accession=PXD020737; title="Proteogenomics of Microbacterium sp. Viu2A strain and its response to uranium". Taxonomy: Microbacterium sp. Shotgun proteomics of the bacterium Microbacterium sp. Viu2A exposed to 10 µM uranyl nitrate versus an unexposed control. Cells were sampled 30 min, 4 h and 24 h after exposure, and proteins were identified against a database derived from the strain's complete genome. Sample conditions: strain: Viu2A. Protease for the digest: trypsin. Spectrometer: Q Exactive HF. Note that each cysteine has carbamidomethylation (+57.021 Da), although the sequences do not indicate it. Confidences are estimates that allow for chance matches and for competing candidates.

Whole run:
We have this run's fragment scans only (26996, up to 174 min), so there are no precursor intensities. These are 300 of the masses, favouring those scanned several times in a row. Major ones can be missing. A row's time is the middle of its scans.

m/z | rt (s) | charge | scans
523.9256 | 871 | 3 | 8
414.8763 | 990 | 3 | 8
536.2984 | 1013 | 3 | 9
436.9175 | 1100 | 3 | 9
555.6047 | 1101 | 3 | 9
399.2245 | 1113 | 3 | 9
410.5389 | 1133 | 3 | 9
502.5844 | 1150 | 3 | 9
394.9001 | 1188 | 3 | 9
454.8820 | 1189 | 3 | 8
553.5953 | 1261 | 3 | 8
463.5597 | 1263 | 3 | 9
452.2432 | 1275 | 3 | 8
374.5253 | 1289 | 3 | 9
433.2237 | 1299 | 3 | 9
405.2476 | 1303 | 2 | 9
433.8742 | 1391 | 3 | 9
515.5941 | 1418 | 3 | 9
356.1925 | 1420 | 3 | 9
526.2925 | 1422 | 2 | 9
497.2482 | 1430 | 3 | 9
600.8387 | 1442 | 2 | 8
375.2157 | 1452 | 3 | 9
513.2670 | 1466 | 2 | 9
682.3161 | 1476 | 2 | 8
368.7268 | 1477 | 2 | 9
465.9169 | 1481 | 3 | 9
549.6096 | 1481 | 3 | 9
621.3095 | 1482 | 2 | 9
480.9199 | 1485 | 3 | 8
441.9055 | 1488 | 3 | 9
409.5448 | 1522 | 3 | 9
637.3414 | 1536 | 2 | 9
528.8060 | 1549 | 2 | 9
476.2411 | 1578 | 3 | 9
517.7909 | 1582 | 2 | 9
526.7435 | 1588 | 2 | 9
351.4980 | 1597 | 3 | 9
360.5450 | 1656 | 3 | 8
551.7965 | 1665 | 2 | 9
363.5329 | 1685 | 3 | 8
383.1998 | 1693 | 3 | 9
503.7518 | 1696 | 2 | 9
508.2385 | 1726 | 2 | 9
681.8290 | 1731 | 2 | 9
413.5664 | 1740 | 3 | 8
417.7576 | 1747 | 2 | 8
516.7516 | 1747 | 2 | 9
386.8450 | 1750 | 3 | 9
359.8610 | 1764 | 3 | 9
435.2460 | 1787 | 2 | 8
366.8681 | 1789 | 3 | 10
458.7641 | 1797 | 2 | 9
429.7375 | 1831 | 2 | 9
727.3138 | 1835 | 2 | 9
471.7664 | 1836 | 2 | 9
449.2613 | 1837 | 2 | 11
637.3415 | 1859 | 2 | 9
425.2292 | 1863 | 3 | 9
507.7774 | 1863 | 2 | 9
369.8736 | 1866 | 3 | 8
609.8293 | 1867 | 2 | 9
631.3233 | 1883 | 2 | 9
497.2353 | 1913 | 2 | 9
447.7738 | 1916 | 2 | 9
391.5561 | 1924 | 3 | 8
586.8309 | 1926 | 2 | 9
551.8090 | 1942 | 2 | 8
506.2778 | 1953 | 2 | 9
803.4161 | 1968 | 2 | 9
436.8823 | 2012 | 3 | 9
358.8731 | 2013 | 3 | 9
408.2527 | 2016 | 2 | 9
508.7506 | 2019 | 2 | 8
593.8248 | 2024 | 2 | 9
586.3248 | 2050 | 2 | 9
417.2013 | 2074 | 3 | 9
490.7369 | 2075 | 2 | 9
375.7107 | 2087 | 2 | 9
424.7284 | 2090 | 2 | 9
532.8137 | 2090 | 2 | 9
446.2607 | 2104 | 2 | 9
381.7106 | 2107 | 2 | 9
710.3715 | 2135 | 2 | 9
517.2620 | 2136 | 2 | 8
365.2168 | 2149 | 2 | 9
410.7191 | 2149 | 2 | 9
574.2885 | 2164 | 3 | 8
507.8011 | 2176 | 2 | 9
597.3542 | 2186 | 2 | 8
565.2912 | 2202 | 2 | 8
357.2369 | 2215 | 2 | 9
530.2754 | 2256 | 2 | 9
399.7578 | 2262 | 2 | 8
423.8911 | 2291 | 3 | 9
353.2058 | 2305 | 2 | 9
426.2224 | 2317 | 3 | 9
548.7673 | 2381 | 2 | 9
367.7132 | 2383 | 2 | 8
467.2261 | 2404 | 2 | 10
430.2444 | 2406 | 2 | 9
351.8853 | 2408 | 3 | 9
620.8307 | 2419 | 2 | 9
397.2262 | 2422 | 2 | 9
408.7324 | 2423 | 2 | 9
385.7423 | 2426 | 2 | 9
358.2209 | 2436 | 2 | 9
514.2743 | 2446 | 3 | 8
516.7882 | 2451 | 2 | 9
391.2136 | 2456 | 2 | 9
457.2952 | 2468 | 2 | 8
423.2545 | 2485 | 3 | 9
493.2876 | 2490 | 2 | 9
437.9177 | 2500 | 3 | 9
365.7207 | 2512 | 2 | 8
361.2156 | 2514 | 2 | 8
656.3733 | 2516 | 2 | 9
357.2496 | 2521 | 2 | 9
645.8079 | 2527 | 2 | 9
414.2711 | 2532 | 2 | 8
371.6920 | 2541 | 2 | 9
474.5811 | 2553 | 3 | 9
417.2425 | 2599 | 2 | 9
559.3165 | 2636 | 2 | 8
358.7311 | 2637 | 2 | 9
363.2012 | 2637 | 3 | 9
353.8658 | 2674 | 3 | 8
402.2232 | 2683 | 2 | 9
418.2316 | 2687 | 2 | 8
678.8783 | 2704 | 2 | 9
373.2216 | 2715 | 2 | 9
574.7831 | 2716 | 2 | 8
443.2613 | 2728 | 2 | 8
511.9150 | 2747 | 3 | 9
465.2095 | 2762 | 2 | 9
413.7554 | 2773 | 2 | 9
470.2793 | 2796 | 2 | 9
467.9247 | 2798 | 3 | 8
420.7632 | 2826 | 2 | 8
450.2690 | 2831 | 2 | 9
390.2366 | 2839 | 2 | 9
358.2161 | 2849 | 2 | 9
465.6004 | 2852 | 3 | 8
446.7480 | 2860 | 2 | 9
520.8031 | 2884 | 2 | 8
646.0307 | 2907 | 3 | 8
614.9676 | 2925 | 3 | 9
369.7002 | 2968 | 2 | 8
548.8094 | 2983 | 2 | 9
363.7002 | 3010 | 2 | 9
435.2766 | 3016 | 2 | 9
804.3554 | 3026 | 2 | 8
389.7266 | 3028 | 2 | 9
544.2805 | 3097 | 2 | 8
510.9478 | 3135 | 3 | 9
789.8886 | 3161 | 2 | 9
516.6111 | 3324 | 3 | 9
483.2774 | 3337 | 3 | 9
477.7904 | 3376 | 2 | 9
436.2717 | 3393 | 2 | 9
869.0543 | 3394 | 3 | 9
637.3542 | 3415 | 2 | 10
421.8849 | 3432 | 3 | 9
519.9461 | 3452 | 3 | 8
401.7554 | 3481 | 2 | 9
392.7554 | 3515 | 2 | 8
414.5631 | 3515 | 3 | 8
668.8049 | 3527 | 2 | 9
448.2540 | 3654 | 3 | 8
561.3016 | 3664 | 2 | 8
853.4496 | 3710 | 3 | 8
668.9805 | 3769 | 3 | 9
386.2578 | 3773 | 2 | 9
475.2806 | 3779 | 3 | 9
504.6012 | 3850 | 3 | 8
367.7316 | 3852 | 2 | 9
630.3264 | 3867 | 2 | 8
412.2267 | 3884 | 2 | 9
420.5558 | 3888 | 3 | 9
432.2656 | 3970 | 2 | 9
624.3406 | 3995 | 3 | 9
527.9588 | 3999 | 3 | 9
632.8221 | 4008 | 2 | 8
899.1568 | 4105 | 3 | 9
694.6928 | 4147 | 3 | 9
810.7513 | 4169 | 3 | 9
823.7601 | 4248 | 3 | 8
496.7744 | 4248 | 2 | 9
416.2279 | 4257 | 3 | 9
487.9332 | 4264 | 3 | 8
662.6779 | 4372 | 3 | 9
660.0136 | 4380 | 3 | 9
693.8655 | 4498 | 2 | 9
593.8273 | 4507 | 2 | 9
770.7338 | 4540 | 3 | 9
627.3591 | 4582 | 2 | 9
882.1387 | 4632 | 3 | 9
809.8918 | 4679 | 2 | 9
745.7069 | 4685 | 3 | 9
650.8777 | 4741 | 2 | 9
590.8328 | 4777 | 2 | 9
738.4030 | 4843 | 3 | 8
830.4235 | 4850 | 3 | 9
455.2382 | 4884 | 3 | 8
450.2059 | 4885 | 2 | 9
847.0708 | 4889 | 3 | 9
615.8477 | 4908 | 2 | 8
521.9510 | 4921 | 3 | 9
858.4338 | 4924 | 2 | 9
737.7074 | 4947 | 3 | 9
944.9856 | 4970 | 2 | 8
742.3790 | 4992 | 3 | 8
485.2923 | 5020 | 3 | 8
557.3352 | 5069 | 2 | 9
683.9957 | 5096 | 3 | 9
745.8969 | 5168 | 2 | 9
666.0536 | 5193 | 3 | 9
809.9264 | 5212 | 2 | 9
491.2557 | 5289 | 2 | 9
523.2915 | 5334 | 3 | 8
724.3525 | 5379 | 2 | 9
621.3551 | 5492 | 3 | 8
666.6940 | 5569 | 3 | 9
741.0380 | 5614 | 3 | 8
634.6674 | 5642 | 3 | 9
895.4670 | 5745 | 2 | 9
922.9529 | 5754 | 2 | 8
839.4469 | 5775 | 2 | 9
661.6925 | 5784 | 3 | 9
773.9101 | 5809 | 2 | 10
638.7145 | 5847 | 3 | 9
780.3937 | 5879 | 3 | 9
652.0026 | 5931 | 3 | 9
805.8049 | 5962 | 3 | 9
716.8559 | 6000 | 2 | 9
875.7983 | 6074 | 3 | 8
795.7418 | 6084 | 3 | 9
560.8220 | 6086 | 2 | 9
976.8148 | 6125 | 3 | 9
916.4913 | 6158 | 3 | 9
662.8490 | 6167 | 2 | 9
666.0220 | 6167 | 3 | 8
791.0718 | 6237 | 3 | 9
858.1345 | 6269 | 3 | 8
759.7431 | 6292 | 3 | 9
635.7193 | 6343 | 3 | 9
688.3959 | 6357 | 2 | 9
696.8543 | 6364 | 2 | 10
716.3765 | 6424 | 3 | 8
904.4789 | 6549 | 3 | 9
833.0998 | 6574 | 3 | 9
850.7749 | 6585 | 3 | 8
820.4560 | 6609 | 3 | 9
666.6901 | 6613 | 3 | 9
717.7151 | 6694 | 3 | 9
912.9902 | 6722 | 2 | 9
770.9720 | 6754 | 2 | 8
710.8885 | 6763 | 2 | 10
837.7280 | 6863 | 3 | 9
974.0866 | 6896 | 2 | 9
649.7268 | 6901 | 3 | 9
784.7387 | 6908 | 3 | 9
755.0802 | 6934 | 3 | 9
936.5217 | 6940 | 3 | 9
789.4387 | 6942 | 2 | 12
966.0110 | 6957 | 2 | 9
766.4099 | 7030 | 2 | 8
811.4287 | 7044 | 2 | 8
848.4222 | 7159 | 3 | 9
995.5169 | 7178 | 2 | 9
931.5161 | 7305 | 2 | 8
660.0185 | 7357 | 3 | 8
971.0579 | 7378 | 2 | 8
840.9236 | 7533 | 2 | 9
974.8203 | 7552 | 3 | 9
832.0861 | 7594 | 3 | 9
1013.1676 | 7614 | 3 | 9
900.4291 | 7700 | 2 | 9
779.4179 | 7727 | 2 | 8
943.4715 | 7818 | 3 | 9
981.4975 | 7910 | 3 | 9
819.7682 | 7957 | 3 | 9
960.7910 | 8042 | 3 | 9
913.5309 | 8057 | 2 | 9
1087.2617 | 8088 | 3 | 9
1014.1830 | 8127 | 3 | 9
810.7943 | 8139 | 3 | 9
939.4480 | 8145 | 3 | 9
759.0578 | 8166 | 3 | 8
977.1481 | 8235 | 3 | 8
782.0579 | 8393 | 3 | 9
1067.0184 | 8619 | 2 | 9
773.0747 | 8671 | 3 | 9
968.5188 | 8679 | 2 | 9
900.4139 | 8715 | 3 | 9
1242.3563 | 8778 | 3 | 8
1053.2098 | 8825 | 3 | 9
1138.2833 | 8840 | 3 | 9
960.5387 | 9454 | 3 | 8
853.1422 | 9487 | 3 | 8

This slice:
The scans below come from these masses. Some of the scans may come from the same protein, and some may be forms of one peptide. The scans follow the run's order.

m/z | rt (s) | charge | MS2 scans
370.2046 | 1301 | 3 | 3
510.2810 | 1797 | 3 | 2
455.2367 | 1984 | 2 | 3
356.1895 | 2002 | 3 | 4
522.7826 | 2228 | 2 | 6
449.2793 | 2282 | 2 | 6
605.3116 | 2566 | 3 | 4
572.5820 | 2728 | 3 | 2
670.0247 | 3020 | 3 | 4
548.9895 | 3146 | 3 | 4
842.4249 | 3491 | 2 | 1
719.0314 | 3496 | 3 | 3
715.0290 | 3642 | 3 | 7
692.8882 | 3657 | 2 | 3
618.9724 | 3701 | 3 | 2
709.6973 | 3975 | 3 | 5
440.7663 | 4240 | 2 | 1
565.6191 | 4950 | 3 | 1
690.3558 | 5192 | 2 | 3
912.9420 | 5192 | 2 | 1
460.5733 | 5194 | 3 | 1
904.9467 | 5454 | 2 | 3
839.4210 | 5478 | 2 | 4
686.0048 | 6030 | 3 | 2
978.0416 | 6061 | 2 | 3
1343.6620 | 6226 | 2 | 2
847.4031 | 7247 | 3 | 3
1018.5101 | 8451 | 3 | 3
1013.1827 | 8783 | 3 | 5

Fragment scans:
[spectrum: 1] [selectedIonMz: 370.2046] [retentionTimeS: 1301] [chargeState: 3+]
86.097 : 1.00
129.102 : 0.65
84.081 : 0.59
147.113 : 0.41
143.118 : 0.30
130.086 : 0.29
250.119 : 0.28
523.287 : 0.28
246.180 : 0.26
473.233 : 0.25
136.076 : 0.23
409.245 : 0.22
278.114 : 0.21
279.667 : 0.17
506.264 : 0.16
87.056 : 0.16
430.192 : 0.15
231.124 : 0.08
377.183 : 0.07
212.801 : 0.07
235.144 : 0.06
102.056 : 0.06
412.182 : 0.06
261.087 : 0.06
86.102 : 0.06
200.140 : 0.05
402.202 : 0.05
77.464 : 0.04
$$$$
Annotated peaks:
147.113,y(1) +K
246.180,y(2) +V
409.245,y(3) +Y
523.287,y(4) +N
200.140,b(2) +AK
473.233,b(5) +ESG
129.102,y(1)-H2O
130.086,y(1)-NH3
506.264,y(4)-NH3
250.119,internal NY-CO
278.114,internal NY
377.183,internal NYV
402.202,internal KESG
84.081,Imm-K-NH3
86.097,Imm-L/I
87.056,Imm-N
102.056,Imm-E
136.076,Imm-Y
Candidates:
#1 AKESGLNYVK, probability 0.99
Source protein: Succinate--CoA ligase [ADP-forming] subunit beta (sucC, A0AAD3X1V0, Microbacterium maritypicum)

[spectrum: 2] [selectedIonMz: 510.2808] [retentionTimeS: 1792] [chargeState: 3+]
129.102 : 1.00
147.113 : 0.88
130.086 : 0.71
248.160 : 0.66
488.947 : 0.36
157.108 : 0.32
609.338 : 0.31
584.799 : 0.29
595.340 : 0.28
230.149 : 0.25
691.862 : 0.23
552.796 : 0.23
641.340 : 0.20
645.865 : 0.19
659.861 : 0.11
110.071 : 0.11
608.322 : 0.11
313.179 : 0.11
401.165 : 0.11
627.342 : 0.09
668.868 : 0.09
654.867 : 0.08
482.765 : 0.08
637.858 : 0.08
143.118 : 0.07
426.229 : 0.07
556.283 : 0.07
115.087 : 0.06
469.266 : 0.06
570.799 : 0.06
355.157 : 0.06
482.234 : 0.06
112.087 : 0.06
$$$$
Annotated peaks:
147.113,y(1) +K
248.160,y(2) +T
313.179,b(6)^2
426.229,b(8)^2 +PE
482.765,b(9)^2 +L
556.283,b(10)^2 +M[Oxidation]
584.799,b(11)^2 +G
641.340,b(12)^2 +I
691.862,b(13)^2 +T
129.102,y(1)-H2O
130.086,y(1)-NH3
230.149,y(2)-H2O
608.322,b(6)-NH3
488.947,prec-CH4SO^3
112.087,Imm-R-NH3
Candidates:
#1 RPASGRPELM[Oxidation]GITK, probability 0.99
Source protein: DNA-directed RNA polymerase subunit beta' (rpoC, A0A4Y4B5L0, Microbacterium maritypicum)

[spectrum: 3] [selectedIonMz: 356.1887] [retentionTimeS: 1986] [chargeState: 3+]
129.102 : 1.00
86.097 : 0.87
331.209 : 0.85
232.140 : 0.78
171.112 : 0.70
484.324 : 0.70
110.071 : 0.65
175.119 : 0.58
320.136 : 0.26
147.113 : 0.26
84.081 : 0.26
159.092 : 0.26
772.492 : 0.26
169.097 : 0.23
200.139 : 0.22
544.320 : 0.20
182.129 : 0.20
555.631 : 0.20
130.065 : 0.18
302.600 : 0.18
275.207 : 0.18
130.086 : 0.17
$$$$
Annotated peaks: nothing assigned
Candidates: no peptide assigned

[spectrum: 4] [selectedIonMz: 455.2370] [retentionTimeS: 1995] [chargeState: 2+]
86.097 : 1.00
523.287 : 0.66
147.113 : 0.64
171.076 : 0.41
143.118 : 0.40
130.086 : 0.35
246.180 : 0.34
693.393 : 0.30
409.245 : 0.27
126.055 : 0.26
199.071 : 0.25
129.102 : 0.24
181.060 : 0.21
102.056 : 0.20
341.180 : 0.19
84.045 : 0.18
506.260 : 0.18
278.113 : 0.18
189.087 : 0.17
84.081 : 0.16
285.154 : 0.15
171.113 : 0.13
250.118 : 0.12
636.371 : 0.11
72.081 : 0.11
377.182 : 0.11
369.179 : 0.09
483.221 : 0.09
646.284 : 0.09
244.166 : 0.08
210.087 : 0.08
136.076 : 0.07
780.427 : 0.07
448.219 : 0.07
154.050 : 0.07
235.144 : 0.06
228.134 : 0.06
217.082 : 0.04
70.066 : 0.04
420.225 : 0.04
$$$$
Compared with scan 1, this peptide measures about 199.13 Da lighter. Recurring here: that scan's y(1), y(2), y(3) and y(4).
Annotated peaks:
147.113,y(1) +K
246.180,y(2) +V
409.245,y(3) +Y
523.287,y(4) +N
636.371,y(5) +L
693.393,y(6) +G
780.427,y(7) +S
217.082,b(2) +ES
129.102,y(1)-H2O
130.086,y(1)-NH3
506.260,y(4)-NH3
199.071,b(2)-H2O
369.179,b(4)-H2O
483.221,b(5)-H2O
646.284,b(6)-H2O
102.056,a(1)
189.087,a(2)
143.118,internal GL-CO
171.113,internal GL
228.134,internal LN
250.118,internal NY-CO
278.113,internal NY
285.154,internal GLN
377.182,internal NYV
448.219,internal GLNY
72.081,Imm-V
84.045,Imm-E-H2O
84.081,Imm-K-NH3
86.097,Imm-L/I
136.076,Imm-Y
Candidates:
#1 ESGLNYVK, probability 0.99
Source protein: Succinate--CoA ligase [ADP-forming] subunit beta (sucC, A0AAD3X1V0, Microbacterium maritypicum)

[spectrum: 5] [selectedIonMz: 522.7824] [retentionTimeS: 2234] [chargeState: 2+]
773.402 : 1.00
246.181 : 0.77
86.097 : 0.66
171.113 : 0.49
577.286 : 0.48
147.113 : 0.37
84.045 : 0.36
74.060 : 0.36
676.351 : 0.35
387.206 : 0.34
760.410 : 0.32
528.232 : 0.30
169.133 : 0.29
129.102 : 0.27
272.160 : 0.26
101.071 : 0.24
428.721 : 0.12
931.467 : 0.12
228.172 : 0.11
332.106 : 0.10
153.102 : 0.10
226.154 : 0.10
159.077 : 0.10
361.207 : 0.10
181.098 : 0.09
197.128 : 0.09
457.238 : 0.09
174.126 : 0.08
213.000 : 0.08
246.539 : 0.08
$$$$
Annotated peaks:
147.113,y(1) +K
246.181,y(2) +V
361.207,y(3) +D
577.286,y(5) +TD
676.351,y(6) +V
773.402,y(7) +P
387.206,y(7)^2
931.467,y(9) +GT
171.113,b(2) +LG
272.160,b(3) +T
129.102,y(1)-H2O
228.172,y(2)-H2O
428.721,y(8)-H2O^2
457.238,y(9)-H2O^2
153.102,b(2)-H2O
159.077,internal GT
169.133,internal PV-CO
197.128,internal PV
332.106,internal TDD
528.232,internal PVTDD
74.060,Imm-T
86.097,Imm-L/I
Candidates:
#1 LGTPVTDDVK, probability 0.99
Source protein: S9 family peptidase (PWF71_09785, A0AAJ5SJN0, Microbacterium maritypicum)

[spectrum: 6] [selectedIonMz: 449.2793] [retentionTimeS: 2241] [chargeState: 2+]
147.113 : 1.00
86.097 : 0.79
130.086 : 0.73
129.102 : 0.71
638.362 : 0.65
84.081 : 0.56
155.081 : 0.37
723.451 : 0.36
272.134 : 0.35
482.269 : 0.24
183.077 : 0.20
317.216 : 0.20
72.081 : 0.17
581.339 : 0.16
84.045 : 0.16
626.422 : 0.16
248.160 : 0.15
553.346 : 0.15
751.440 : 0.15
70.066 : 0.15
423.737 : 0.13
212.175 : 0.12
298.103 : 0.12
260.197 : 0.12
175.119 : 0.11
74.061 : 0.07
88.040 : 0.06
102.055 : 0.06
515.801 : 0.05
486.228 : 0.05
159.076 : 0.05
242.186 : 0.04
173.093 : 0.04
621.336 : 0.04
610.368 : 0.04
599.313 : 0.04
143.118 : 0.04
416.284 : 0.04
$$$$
Annotated peaks:
147.113,y(1) +K
260.197,y(2) +L
317.216,y(3) +G
416.284,y(4) +V
626.422,y(6) +PL
272.134,b(2) +RD
482.269,b(4) +PL
581.339,b(5) +V
638.362,b(6) +G
751.440,b(7) +L
129.102,y(1)-H2O
130.086,y(1)-NH3
242.186,y(2)-H2O
723.451,y(7)-H2O
621.336,b(6)-NH3
553.346,a(5)
610.368,a(6)
70.066,Imm-P
72.081,Imm-V
84.081,Imm-K-NH3
86.097,Imm-L/I
88.040,Imm-D
Candidates:
#1 RDPLVGLK, probability 0.99
Source protein: DNA-directed RNA polymerase subunit beta' (rpoC, A0A4Y4B5L0, Microbacterium maritypicum)

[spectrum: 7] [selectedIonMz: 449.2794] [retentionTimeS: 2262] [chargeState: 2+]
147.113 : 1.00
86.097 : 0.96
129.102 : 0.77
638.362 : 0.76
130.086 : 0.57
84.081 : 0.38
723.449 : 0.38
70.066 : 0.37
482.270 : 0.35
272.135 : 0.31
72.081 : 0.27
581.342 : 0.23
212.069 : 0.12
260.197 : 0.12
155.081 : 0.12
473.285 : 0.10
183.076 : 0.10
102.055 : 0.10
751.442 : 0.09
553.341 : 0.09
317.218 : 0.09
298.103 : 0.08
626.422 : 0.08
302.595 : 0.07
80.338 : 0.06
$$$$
The same precursor as scan 6 and at about the same time. Recurring here: scan 6's b(4), b(5), b(6), b(7), y(1), y(2), y(3) and y(6).
Annotated peaks:
147.113,y(1) +K
260.197,y(2) +L
317.218,y(3) +G
626.422,y(6) +PLV
272.135,b(2) +RD
482.270,b(4) +PL
581.342,b(5) +V
638.362,b(6) +G
751.442,b(7) +L
129.102,y(1)-H2O
130.086,y(1)-NH3
723.449,a(7)
70.066,Imm-P
72.081,Imm-V
84.081,Imm-K-NH3
86.097,Imm-L/I
Candidates:
#1 RDPLVGLK, probability 0.99
Source protein: DNA-directed RNA polymerase subunit beta' (rpoC, A0A4Y4B5L0, Microbacterium maritypicum)

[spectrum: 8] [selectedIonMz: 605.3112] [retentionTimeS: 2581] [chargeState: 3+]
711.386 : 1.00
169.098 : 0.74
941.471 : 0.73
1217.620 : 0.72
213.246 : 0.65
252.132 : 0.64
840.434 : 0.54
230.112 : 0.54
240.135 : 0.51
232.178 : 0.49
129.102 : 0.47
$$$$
Annotated peaks:
711.386,y(6)
840.434,y(7) +E
941.471,y(8) +T
1217.620,y(10) +YL
230.112,b(3) +AGT
129.102,y(1)-H2O
169.098,internal PA
240.135,internal PAA
Candidates:
#1 AGTPAAQYLTEHGVDRK, probability 0.90
Source protein: Aconitate hydratase A (F6W70_08850, A0AAD3X587, Microbacterium maritypicum)

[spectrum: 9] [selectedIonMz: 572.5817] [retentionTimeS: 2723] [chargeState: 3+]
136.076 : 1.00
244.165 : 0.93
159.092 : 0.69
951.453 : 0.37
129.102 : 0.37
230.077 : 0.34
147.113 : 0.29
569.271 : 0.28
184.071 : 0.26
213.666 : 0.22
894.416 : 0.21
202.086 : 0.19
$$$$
Annotated peaks:
147.113,y(1) +K
244.165,y(2) +P
951.453,y(9)
569.271,y(10)^2 +W
230.077,b(2) +ND
129.102,y(1)-H2O
202.086,a(2)
136.076,Imm-Y
159.092,Imm-W
Candidates:
#1 NDDYAWGPHDTEAPK, probability 0.90
Source protein: ABC transporter substrate-binding protein (NMQ05_07610, A0ACD4BA90, Microbacterium maritypicum)

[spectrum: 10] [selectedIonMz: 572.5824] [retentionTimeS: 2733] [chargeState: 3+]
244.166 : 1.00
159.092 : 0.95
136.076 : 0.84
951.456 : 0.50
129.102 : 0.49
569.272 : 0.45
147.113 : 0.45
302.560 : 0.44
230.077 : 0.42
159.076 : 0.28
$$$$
The same precursor as scan 9 and at about the same time. The peaks in common include scan 9's b(2), y(1), y(2), y(9) and y(10)^2.
Annotated peaks:
147.113,y(1) +K
244.166,y(2) +P
951.456,y(9)
569.272,y(10)^2 +W
230.077,b(2) +ND
129.102,y(1)-H2O
136.076,Imm-Y
159.092,Imm-W
Candidates:
#1 NDDYAWGPHDTEAPK, probability 0.90
Source protein: ABC transporter substrate-binding protein (NMQ05_07610, A0ACD4BA90, Microbacterium maritypicum)

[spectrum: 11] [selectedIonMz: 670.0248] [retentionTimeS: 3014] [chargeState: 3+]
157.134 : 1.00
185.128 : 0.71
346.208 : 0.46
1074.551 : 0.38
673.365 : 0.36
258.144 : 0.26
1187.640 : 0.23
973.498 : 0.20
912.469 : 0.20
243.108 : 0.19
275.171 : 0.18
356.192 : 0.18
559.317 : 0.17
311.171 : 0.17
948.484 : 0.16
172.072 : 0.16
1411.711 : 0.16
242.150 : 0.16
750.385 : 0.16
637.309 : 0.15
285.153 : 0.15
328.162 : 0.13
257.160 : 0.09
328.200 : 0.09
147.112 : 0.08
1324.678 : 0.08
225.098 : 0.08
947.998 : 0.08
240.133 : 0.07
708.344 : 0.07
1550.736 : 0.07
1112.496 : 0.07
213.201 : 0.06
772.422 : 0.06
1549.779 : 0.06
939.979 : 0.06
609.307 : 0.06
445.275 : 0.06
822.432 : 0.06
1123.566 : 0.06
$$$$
Annotated peaks:
147.112,y(1) +K
275.171,y(2) +Q
346.208,y(3) +A
445.275,y(4) +V
559.317,y(5) +N
673.365,y(6) +N
772.422,y(7) +V
973.498,y(9) +SN
1074.551,y(10) +T
1187.640,y(11) +L
1324.678,y(12) +H
1411.711,y(13) +S
912.469,y(17)^2
947.998,y(18)^2 +A
185.128,b(2) +IA
242.150,b(3) +G
356.192,b(4) +N
257.160,y(2)-H2O
258.144,y(2)-NH3
328.200,y(3)-H2O
157.134,a(2)
172.072,internal GN
225.098,internal SH
243.108,internal AGN
285.153,internal GNL
328.162,internal NVN
Candidates:
#1 IAGNLQSHLTSNVNNVAQK, probability 0.99
Source protein: Aminotransferase (F6W70_03125, A0AAD3ZZ84, Microbacterium maritypicum)

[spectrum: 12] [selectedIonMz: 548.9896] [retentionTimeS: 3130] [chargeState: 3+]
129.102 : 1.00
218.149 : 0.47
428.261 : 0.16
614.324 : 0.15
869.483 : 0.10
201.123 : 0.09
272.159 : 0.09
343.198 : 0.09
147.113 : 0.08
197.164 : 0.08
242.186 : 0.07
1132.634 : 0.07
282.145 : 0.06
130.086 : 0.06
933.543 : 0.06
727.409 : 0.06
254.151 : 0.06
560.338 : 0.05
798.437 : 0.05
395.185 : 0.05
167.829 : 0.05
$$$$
Annotated peaks:
147.113,y(1) +K
218.149,y(2) +A
560.338,y(5) +KVD
242.186,b(2) +KL
129.102,y(1)-H2O
130.086,y(1)-NH3
201.123,y(2)-NH3
272.159,y(5)-NH3^2
343.198,internal KVD
Candidates:
#1 KLSAIAESATLKVDAK, probability 0.90
Source protein: Aminotransferase (F6W70_03125, A0AAD3ZZ84, Microbacterium maritypicum)

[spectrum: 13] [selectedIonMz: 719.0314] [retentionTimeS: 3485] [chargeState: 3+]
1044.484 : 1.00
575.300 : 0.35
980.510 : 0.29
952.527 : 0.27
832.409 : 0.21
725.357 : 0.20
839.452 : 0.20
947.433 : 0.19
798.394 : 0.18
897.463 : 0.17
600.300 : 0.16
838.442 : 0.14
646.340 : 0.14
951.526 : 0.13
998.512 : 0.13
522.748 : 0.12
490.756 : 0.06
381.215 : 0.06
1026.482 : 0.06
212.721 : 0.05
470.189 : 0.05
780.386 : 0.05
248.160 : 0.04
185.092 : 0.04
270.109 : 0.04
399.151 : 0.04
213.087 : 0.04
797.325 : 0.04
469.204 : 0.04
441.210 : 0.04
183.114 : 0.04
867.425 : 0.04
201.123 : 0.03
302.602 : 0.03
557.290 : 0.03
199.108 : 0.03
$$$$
Annotated peaks:
248.160,y(2) +TK
575.300,y(5) +PTE
646.340,y(6) +A
832.409,y(8) +GE
947.433,y(9) +D
1044.484,y(10) +P
522.748,y(10)^2
600.300,b(6)
798.394,b(8) +PT
897.463,b(9) +V
998.512,b(10) +T
557.290,y(5)-H2O
1026.482,y(10)-H2O
780.386,b(8)-H2O
980.510,b(10)-H2O
490.756,b(10)-H2O^2
201.123,a(2)
185.092,internal PD-CO
199.108,internal PT
213.087,internal PD
270.109,internal PDG
399.151,internal PDGE
470.189,internal PDGEA
Candidates:
#1 LDDKGAPTVTIPDGEAPTETK, probability 0.99
Source protein: Peptidyl-prolyl cis-trans isomerase (F6W70_06600, A0AAD3X4C4, Microbacterium maritypicum)

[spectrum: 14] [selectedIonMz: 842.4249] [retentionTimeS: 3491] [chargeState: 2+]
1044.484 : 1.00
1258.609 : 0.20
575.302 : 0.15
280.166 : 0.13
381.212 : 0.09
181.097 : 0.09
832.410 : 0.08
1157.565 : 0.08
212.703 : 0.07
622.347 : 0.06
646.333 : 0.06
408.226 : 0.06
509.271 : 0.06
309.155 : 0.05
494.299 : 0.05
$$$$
Compared with scan 13, this peptide measures about 471.24 Da lighter. Shared peaks include that scan's y(5), y(6), y(8) and y(10).
Annotated peaks:
575.302,y(5)
646.333,y(6) +A
832.410,y(8) +GE
1044.484,y(10) +PD
1157.565,y(11) +I
1258.609,y(12) +T
309.155,b(4)-H2O
408.226,b(5)-H2O
509.271,b(6)-H2O
622.347,b(7)-H2O
Candidates:
#1 GAPTVTIPDGEAPTETK, probability 0.90
Source protein: Peptidyl-prolyl cis-trans isomerase (F6W70_06600, A0AAD3X4C4, Microbacterium maritypicum)

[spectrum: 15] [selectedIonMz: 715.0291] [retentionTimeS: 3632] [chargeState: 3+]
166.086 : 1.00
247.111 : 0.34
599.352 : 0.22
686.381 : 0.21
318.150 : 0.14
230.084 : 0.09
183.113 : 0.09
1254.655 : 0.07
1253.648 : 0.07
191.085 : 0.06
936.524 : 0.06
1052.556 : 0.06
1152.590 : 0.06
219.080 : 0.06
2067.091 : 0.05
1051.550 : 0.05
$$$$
Annotated peaks:
599.352,y(6)
686.381,y(7) +S
936.524,y(9) +HI
1051.550,y(10) +D
1152.590,y(11) +T
1253.648,y(12) +T
247.111,b(2) +VM[Oxidation]
318.150,b(3) +A
183.113,b(2)-CH4SO
191.085,internal M[Oxidation]A-CO
219.080,internal M[Oxidation]A
1052.556,y(10) M+1
1254.655,y(12) M+1
Candidates:
#1 VM[Oxidation]ATLGDSVTTDHISPAGNIK, probability 0.90
Source protein: Aconitate hydratase A (F6W70_08850, A0AAD3X587, Microbacterium maritypicum)

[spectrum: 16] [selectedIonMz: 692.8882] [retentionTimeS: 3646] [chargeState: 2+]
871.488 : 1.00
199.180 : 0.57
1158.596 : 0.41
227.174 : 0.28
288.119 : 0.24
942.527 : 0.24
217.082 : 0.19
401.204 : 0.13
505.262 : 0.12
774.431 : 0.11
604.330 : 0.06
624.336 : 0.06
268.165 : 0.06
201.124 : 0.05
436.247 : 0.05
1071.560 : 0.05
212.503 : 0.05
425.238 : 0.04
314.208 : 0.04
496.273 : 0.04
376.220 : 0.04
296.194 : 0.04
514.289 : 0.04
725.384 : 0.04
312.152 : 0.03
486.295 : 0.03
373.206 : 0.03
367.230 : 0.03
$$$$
Annotated peaks:
376.220,y(3) +QTK
505.262,y(4) +E
604.330,y(5) +V
774.431,y(7) +GL
871.488,y(8) +P
436.247,y(8)^2
942.527,y(9) +A
1071.560,y(10) +E
1158.596,y(11) +S
227.174,b(2) +LL
314.208,b(3) +S
514.289,b(5) +EA
296.194,b(3)-H2O
425.238,b(4)-H2O
496.273,b(5)-H2O
199.180,a(2)
486.295,a(5)
201.124,internal LS
217.082,internal SE
268.165,internal PGL
288.119,internal SEA
401.204,internal LSEA
624.336,internal PGLVEQ
Candidates:
#1 LLSEAPGLVEQTK, probability 0.99
Source protein: Leucine--tRNA ligase (leuS, A0A4Y4B777, Microbacterium maritypicum)

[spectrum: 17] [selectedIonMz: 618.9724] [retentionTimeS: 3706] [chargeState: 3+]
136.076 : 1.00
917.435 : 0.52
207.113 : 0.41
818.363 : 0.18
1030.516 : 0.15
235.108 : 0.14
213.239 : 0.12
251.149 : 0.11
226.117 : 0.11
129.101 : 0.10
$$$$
Annotated peaks:
818.363,y(6)
917.435,y(7) +V
1030.516,y(8) +I
235.108,b(2) +YA
207.113,a(2)
226.117,internal QP
251.149,internal HI
136.076,Imm-Y
Candidates:
#1 YAEQPVHIVYTEYSR, probability 0.90
Source protein: Glycosyltransferase family 2 protein (NMQ05_11430, A0ACD4B2H2, Microbacterium maritypicum)

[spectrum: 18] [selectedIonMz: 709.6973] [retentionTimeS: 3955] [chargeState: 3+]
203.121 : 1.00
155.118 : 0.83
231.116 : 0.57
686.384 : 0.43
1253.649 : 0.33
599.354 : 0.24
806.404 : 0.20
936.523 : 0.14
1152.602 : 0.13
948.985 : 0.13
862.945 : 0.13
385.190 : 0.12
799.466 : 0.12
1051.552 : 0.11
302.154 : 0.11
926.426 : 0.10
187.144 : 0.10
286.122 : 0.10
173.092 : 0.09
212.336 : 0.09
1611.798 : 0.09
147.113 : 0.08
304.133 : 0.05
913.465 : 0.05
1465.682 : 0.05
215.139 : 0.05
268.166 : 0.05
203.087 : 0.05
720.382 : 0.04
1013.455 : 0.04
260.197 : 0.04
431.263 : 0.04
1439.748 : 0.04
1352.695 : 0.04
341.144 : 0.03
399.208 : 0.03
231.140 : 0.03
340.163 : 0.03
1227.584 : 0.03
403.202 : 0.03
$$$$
Compared with scan 15, this peptide measures about 16.00 Da lighter. Shared peaks include scan 15's y(6), y(7), y(9), y(10), y(11) and y(12). Shifted by that mass: scan 15's b(2) to 231.116, b(3) to 302.154.
Annotated peaks:
147.113,y(1) +K
260.197,y(2) +I
431.263,y(4) +GN
599.354,y(6) +PA
686.384,y(7) +S
799.466,y(8) +I
936.523,y(9) +H
1051.552,y(10) +D
1152.602,y(11) +T
1253.649,y(12) +T
1439.748,y(14) +SV
720.382,y(14)^2
1611.798,y(16) +GD
806.404,y(16)^2
862.945,y(17)^2 +L
913.465,y(18)^2 +T
948.985,y(19)^2 +A
231.116,b(2) +VM
302.154,b(3) +A
403.202,b(4) +T
385.190,b(4)-H2O
203.121,a(2)
173.092,internal AT
187.144,internal TL-CO
203.087,internal MA
215.139,internal TL
286.122,internal MAT-H2O
304.133,internal MAT
340.163,internal PAGN
Candidates:
#1 VMATLGDSVTTDHISPAGNIK, probability 0.99
Source protein: Aconitate hydratase A (F6W70_08850, A0AAD3X587, Microbacterium maritypicum)

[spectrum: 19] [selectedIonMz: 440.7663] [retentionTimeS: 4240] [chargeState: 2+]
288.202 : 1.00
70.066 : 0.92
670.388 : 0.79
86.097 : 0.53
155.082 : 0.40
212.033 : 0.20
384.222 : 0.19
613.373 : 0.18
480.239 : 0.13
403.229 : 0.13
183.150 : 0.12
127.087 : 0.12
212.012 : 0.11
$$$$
Annotated peaks:
288.202,y(2) +LR
403.229,y(3) +D
670.388,y(6) +GPL
384.222,y(7)^2 +P
183.150,a(2)
127.087,internal PG-CO
155.082,internal PG
70.066,Imm-P
86.097,Imm-L/I
Candidates:
#1 LPGPLDLR, probability 0.99
Source protein: Polyphosphate kinase (ppk, A0AAJ5V9S4, Microbacterium maritypicum)

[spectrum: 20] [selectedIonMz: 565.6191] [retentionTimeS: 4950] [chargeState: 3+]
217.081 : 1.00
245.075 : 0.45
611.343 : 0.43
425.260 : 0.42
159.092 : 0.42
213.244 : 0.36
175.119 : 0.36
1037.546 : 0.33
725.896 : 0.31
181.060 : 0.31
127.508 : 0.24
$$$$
Annotated peaks:
175.119,y(1) +R
425.260,y(3) +LH
611.343,y(4) +W
1037.546,y(8)
725.896,y(11)^2 +AWR
245.075,b(2) +DE
217.081,a(2)
159.092,Imm-W
Candidates:
#1 DEAWRPDTLWLHR, probability 0.90
Source protein: S9 family peptidase (PWF71_09785, A0AAJ5SJN0, Microbacterium maritypicum)

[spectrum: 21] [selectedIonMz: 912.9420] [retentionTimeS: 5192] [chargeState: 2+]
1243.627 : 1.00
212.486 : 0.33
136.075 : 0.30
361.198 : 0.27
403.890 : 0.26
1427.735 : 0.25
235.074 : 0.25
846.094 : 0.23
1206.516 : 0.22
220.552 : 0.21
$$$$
Annotated peaks:
1243.627,y(11)
1427.735,y(13) +AL
235.074,b(2) +M[Oxidation]S
136.075,Imm-Y
Candidates:
#1 M[Oxidation]SYALGDEQLLEGVQR, probability 0.60
Source protein: Aminotransferase (F6W70_03125, A0AAD3ZZ84, Microbacterium maritypicum), if the peptide is right

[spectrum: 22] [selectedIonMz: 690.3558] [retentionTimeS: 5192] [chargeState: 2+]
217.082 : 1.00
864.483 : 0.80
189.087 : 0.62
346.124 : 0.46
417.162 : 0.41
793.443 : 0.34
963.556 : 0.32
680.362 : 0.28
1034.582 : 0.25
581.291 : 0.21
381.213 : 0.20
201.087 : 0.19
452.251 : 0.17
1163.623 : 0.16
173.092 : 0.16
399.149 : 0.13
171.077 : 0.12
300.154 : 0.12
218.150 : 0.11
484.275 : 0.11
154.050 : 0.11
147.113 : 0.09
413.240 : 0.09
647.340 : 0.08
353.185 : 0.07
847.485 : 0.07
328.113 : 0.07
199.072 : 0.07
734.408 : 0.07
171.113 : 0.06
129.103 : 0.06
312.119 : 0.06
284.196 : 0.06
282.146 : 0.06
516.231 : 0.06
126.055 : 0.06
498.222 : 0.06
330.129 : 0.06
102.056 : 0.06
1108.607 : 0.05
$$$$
Annotated peaks:
147.113,y(1) +K
218.150,y(2) +A
381.213,y(3) +Y
452.251,y(4) +A
581.291,y(5) +E
680.362,y(6) +V
793.443,y(7) +L
864.483,y(8) +A
963.556,y(9) +V
1034.582,y(10) +A
1163.623,y(11) +E
217.082,b(2) +SE
346.124,b(3) +E
417.162,b(4) +A
516.231,b(5) +V
129.103,y(1)-H2O
199.072,b(2)-H2O
328.113,b(3)-H2O
399.149,b(4)-H2O
498.222,b(5)-H2O
189.087,a(2)
171.113,internal AV
173.092,internal EA-CO
201.087,internal EA
282.146,internal EAV-H2O
284.196,internal VAL
300.154,internal EAV
312.119,internal EEA-H2O
330.129,internal EEA
413.240,internal ALVE
102.056,Imm-E
Candidates:
#1 SEEAVALVEAYAK, probability 0.99
Source protein: Aconitate hydratase A (F6W70_08850, A0AAD3X587, Microbacterium maritypicum)

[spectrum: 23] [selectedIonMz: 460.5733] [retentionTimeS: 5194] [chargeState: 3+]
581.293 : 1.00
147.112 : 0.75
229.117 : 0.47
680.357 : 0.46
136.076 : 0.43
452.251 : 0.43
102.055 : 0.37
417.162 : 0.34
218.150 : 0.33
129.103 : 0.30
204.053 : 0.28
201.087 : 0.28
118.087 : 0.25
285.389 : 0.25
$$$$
Same neutral mass as scan 22, at another charge and at about the same time. Recurring here: that scan's b(4), y(1), y(2), y(4), y(5) and y(6).
Annotated peaks:
147.112,y(1) +K
218.150,y(2) +A
452.251,y(4) +AY
581.293,y(5) +E
680.357,y(6) +V
417.162,b(4)
129.103,y(1)-H2O
201.087,internal EA
229.117,internal VE
102.055,Imm-E
136.076,Imm-Y
Candidates:
#1 SEEAVALVEAYAK, probability 0.99
Source protein: Aconitate hydratase A (F6W70_08850, A0AAD3X587, Microbacterium maritypicum)

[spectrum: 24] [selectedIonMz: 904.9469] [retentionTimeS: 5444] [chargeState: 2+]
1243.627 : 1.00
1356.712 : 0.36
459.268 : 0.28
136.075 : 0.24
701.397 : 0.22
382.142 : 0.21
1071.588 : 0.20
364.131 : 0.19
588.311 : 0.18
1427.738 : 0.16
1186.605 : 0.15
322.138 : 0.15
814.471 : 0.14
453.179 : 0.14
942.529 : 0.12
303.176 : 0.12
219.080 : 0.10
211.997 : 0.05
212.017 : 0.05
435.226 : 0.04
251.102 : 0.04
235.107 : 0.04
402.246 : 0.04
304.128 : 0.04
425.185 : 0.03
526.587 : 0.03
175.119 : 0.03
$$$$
Annotated peaks:
175.119,y(1) +R
303.176,y(2) +Q
402.246,y(3) +V
459.268,y(4) +G
588.311,y(5) +E
701.397,y(6) +L
814.471,y(7) +L
942.529,y(8) +Q
1071.588,y(9) +E
1186.605,y(10) +D
1243.627,y(11) +G
1356.712,y(12) +L
1427.738,y(13) +A
219.080,b(2) +MS
382.142,b(3) +Y
453.179,b(4) +A
364.131,b(3)-H2O
425.185,a(4)
235.107,internal YA
251.102,internal SY
304.128,internal SYA-H2O
322.138,internal SYA
435.226,internal SYAL
136.075,Imm-Y
Candidates:
#1 MSYALGDEQLLEGVQR, probability 0.99
Source protein: Aminotransferase (F6W70_03125, A0AAD3ZZ84, Microbacterium maritypicum)

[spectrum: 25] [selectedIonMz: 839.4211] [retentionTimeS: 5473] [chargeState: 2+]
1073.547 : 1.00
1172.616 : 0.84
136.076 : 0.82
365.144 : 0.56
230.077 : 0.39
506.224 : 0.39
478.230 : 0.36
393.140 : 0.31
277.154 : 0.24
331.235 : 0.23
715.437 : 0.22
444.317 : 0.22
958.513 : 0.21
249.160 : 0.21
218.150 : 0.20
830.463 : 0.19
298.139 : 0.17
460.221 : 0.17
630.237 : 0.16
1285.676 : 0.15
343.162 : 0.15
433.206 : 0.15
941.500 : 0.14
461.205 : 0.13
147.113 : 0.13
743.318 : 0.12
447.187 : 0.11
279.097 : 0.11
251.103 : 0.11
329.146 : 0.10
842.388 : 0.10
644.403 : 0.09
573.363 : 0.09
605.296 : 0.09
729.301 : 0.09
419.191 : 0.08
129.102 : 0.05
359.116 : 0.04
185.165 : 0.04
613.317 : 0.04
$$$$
Annotated peaks:
147.113,y(1) +K
218.150,y(2) +A
331.235,y(3) +L
444.317,y(4) +I
573.363,y(5) +E
644.403,y(6) +A
715.437,y(7) +A
830.463,y(8) +D
958.513,y(9) +Q
1073.547,y(10) +D
1172.616,y(11) +V
230.077,b(3) +GGD
393.140,b(4) +Y
506.224,b(5) +L
605.296,b(6) +V
129.102,y(1)-H2O
941.500,y(9)-NH3
365.144,a(4)
478.230,a(5)
249.160,internal YL-CO
251.103,internal DY-CO
277.154,internal YL
279.097,internal DY
343.162,internal VDQ
136.076,Imm-Y
Candidates:
#1 GGDYLVDQDAAEILAK, probability 0.99
Source protein: Succinate dehydrogenase flavoprotein subunit (sdhA, A0A4Y4B7Z2, Microbacterium maritypicum)

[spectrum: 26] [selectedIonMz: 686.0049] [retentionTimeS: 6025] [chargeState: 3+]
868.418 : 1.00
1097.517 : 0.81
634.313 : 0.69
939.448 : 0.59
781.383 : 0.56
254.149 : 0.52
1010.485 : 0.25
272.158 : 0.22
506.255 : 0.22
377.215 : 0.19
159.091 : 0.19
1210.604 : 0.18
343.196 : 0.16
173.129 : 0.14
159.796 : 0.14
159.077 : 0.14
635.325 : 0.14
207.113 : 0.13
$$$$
Annotated peaks:
377.215,y(3) +TTR
506.255,y(4) +E
634.313,y(5) +Q
781.383,y(6) +F
868.418,y(7) +S
939.448,y(8) +A
1010.485,y(9) +A
1097.517,y(10) +S
1210.604,y(11) +L
159.077,b(2) +AS
272.158,b(3) +L
343.196,b(4) +A
254.149,b(3)-H2O
159.091,Imm-W
Candidates:
#1 ASLATESWLSAASFQETTR, probability 0.99
Source protein: DNA-directed RNA polymerase subunit beta' (rpoC, A0A4Y4B5L0, Microbacterium maritypicum)

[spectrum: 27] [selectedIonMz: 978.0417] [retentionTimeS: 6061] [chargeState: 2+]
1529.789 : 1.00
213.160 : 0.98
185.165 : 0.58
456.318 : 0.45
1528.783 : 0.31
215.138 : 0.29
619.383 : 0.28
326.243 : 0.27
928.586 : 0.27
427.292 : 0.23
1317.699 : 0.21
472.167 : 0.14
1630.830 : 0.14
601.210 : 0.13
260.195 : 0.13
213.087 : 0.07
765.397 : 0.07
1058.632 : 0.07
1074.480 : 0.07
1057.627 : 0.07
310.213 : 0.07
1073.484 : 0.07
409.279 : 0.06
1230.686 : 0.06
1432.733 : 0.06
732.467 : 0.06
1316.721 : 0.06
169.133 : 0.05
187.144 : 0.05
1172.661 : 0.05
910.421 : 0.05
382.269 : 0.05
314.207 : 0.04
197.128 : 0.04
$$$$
Annotated peaks:
260.195,y(2) +LK
456.318,y(4) +PV
619.383,y(5) +Y
732.467,y(6) +I
928.586,y(8) +PV
1057.627,y(9) +E
1172.661,y(10) +D
1316.721,y(12) +SG
1528.783,y(14) +PD
213.160,b(2) +VI
326.243,b(3) +L
427.292,b(4) +T
409.279,b(4)-H2O
185.165,a(2)
169.133,internal PV-CO
187.144,internal LT-CO
197.128,internal PV
213.087,internal PD
215.138,internal LT
310.213,internal PVI
472.167,internal PDSGD
601.210,internal PDSGDE
1058.632,y(9) M+1
Candidates:
#1 VILTPDSGDEPVIYPVLK, probability 0.99
Source protein: DNA-directed RNA polymerase subunit beta' (rpoC, A0A4Y4B5L0, Microbacterium maritypicum)

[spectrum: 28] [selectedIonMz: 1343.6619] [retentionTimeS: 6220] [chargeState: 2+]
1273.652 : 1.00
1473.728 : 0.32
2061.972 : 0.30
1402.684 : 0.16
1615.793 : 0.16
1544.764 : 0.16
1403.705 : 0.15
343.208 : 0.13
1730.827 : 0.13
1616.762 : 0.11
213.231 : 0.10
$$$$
Annotated peaks:
343.208,y(3) +PAR
1273.652,y(11)
1402.684,y(12) +E
1473.728,y(13) +A
1544.764,y(14) +A
1615.793,y(15) +A
1730.827,y(16) +D
Candidates:
#1 AQIEALGSWDAAAEPNTEIQFTPAR, probability 0.90
Source protein: Aconitate hydratase A (F6W70_08850, A0AAD3X587, Microbacterium maritypicum)

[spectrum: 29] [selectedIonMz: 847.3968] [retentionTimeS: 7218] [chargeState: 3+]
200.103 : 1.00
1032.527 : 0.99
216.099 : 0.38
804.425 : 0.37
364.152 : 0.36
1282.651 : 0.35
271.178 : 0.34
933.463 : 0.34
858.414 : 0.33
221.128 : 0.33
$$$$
Annotated peaks:
804.425,y(8)
933.463,y(9) +E
1032.527,y(10) +V
1282.651,y(12) +HL
858.414,y(16)^2
216.099,b(2) +NT
364.152,internal FTD
Candidates:
#1 NTFTDFVSCGEHLVESGVTTPSR, probability 0.90
Source protein: S9 family peptidase (PWF71_09785, A0AAJ5SJN0, Microbacterium maritypicum)

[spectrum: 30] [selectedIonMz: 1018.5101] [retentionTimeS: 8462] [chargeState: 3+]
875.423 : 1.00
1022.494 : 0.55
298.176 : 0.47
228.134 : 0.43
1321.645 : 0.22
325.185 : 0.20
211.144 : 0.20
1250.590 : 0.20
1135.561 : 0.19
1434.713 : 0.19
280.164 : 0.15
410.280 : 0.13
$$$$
Annotated peaks:
875.423,y(8)
1022.494,y(9) +F
1135.561,y(10) +L
1250.590,y(11) +D
1321.645,y(12) +A
1434.713,y(13) +I
228.134,b(2) +IN
325.185,b(3) +P
211.144,internal PL
280.164,internal PLS-H2O
298.176,internal PLS
Candidates:
#1 INPLSPAEM[Oxidation]VIDHSVIADLFGSENALER, probability 0.90
Source protein: Aconitate hydratase A (F6W70_08850, A0AAD3X587, Microbacterium maritypicum)

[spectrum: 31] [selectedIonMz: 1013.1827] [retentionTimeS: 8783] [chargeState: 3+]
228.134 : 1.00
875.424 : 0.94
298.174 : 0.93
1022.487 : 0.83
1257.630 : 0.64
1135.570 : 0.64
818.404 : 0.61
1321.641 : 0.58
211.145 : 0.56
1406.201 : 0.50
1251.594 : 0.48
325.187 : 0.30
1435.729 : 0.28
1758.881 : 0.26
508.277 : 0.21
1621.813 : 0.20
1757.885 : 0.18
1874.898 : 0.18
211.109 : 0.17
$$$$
Against scan 30, this peptide measures about 15.98 Da lighter. The peaks in common include that scan's b(2), b(3), y(8), y(9), y(10) and y(12).
Annotated peaks:
818.404,y(7)
875.424,y(8) +G
1022.487,y(9) +F
1135.570,y(10) +L
1321.641,y(12) +AD
1757.885,y(16)
228.134,b(2) +IN
325.187,b(3) +P
211.109,b(2)-NH3
508.277,b(5)-NH3
211.145,internal PL
298.174,internal PLS
1758.881,y(16) M+1
Candidates:
#1 INPLSPAEMVIDHSVIADLFGSENALER, probability 0.90
Source protein: Aconitate hydratase A (F6W70_08850, A0AAD3X587, Microbacterium maritypicum)

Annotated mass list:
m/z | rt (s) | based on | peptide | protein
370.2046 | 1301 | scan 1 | AKESGLNYVK | sucC
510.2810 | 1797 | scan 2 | RPASGRPELM[Oxidation]GITK | rpoC
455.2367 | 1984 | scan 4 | ESGLNYVK | sucC
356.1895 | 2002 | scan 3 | no label | -
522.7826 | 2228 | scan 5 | LGTPVTDDVK | S9 family peptidase (A0AAJ5SJN0)
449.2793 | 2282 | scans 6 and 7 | RDPLVGLK | rpoC
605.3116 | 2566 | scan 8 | AGTPAAQYLTEHGVDRK | Aconitate hydratase A (A0AAD3X587)
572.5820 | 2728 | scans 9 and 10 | NDDYAWGPHDTEAPK | ABC transporter substrate-binding protein (A0ACD4BA90)
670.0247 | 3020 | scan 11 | IAGNLQSHLTSNVNNVAQK | Aminotransferase (A0AAD3ZZ84)
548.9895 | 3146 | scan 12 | KLSAIAESATLKVDAK | Aminotransferase (A0AAD3ZZ84)
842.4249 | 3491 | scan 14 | GAPTVTIPDGEAPTETK | Peptidyl-prolyl cis-trans isomerase (A0AAD3X4C4)
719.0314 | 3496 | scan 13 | LDDKGAPTVTIPDGEAPTETK | Peptidyl-prolyl cis-trans isomerase (A0AAD3X4C4)
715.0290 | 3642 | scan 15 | VM[Oxidation]ATLGDSVTTDHISPAGNIK | Aconitate hydratase A (A0AAD3X587)
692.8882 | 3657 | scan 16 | LLSEAPGLVEQTK | leuS
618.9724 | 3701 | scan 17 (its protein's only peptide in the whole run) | YAEQPVHIVYTEYSR | Glycosyltransferase family 2 protein (A0ACD4B2H2) (rests on one peptide)
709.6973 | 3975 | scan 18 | VMATLGDSVTTDHISPAGNIK | Aconitate hydratase A (A0AAD3X587)
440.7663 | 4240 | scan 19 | LPGPLDLR | ppk
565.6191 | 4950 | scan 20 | DEAWRPDTLWLHR | S9 family peptidase (A0AAJ5SJN0)
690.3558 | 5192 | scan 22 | SEEAVALVEAYAK | Aconitate hydratase A (A0AAD3X587)
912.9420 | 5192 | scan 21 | M[Oxidation]SYALGDEQLLEGVQR (uncertain) | Aminotransferase (A0AAD3ZZ84), if the peptide is right
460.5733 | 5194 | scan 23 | SEEAVALVEAYAK | Aconitate hydratase A (A0AAD3X587)
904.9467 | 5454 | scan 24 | MSYALGDEQLLEGVQR | Aminotransferase (A0AAD3ZZ84)
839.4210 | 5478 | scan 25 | GGDYLVDQDAAEILAK | sdhA
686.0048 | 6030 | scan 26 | ASLATESWLSAASFQETTR | rpoC
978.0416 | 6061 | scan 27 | VILTPDSGDEPVIYPVLK | rpoC
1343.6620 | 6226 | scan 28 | AQIEALGSWDAAAEPNTEIQFTPAR | Aconitate hydratase A (A0AAD3X587)
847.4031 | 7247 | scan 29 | NTFTDFVSCGEHLVESGVTTPSR | S9 family peptidase (A0AAJ5SJN0)
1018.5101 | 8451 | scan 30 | INPLSPAEM[Oxidation]VIDHSVIADLFGSENALER | Aconitate hydratase A (A0AAD3X587)
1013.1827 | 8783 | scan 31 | INPLSPAEMVIDHSVIADLFGSENALER | Aconitate hydratase A (A0AAD3X587)

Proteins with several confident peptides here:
- Scans 1 and 4: 2 peptides of Succinate--CoA ligase [ADP-forming] subunit beta (sucC, A0AAD3X1V0, Microbacterium maritypicum). These scans cover residues 238-247 of its 388 residues.
- Scans 2, 6, 7, 26 and 27: 4 peptides of DNA-directed RNA polymerase subunit beta' (rpoC, A0A4Y4B5L0, Microbacterium maritypicum). These scans cover residues 1049-1066, 1172-1204 and 1215-1222 of its 1291 residues.
- Scans 5, 20 and 29: 3 peptides of S9 family peptidase (PWF71_09785, A0AAJ5SJN0, Microbacterium maritypicum). These scans cover residues 202-224 and 521-543 of its 699 residues.
- Scans 8, 15, 18, 22, 23, 28, 30 and 31: 5 peptides of Aconitate hydratase A (F6W70_08850, A0AAD3X587, Microbacterium maritypicum). These scans cover residues 57-81, 113-140, 329-341 and 702-739 of its 944 residues.
- Scans 11, 12 and 24: 3 peptides of Aminotransferase (F6W70_03125, A0AAD3ZZ84, Microbacterium maritypicum). These scans cover residues 10-25, 263-281 and 378-393 of its 399 residues. Scan 21 may belong here too.
- Scans 13 and 14: 2 peptides of Peptidyl-prolyl cis-trans isomerase (F6W70_06600, A0AAD3X4C4, Microbacterium maritypicum). These scans cover residues 193-213 of its 320 residues.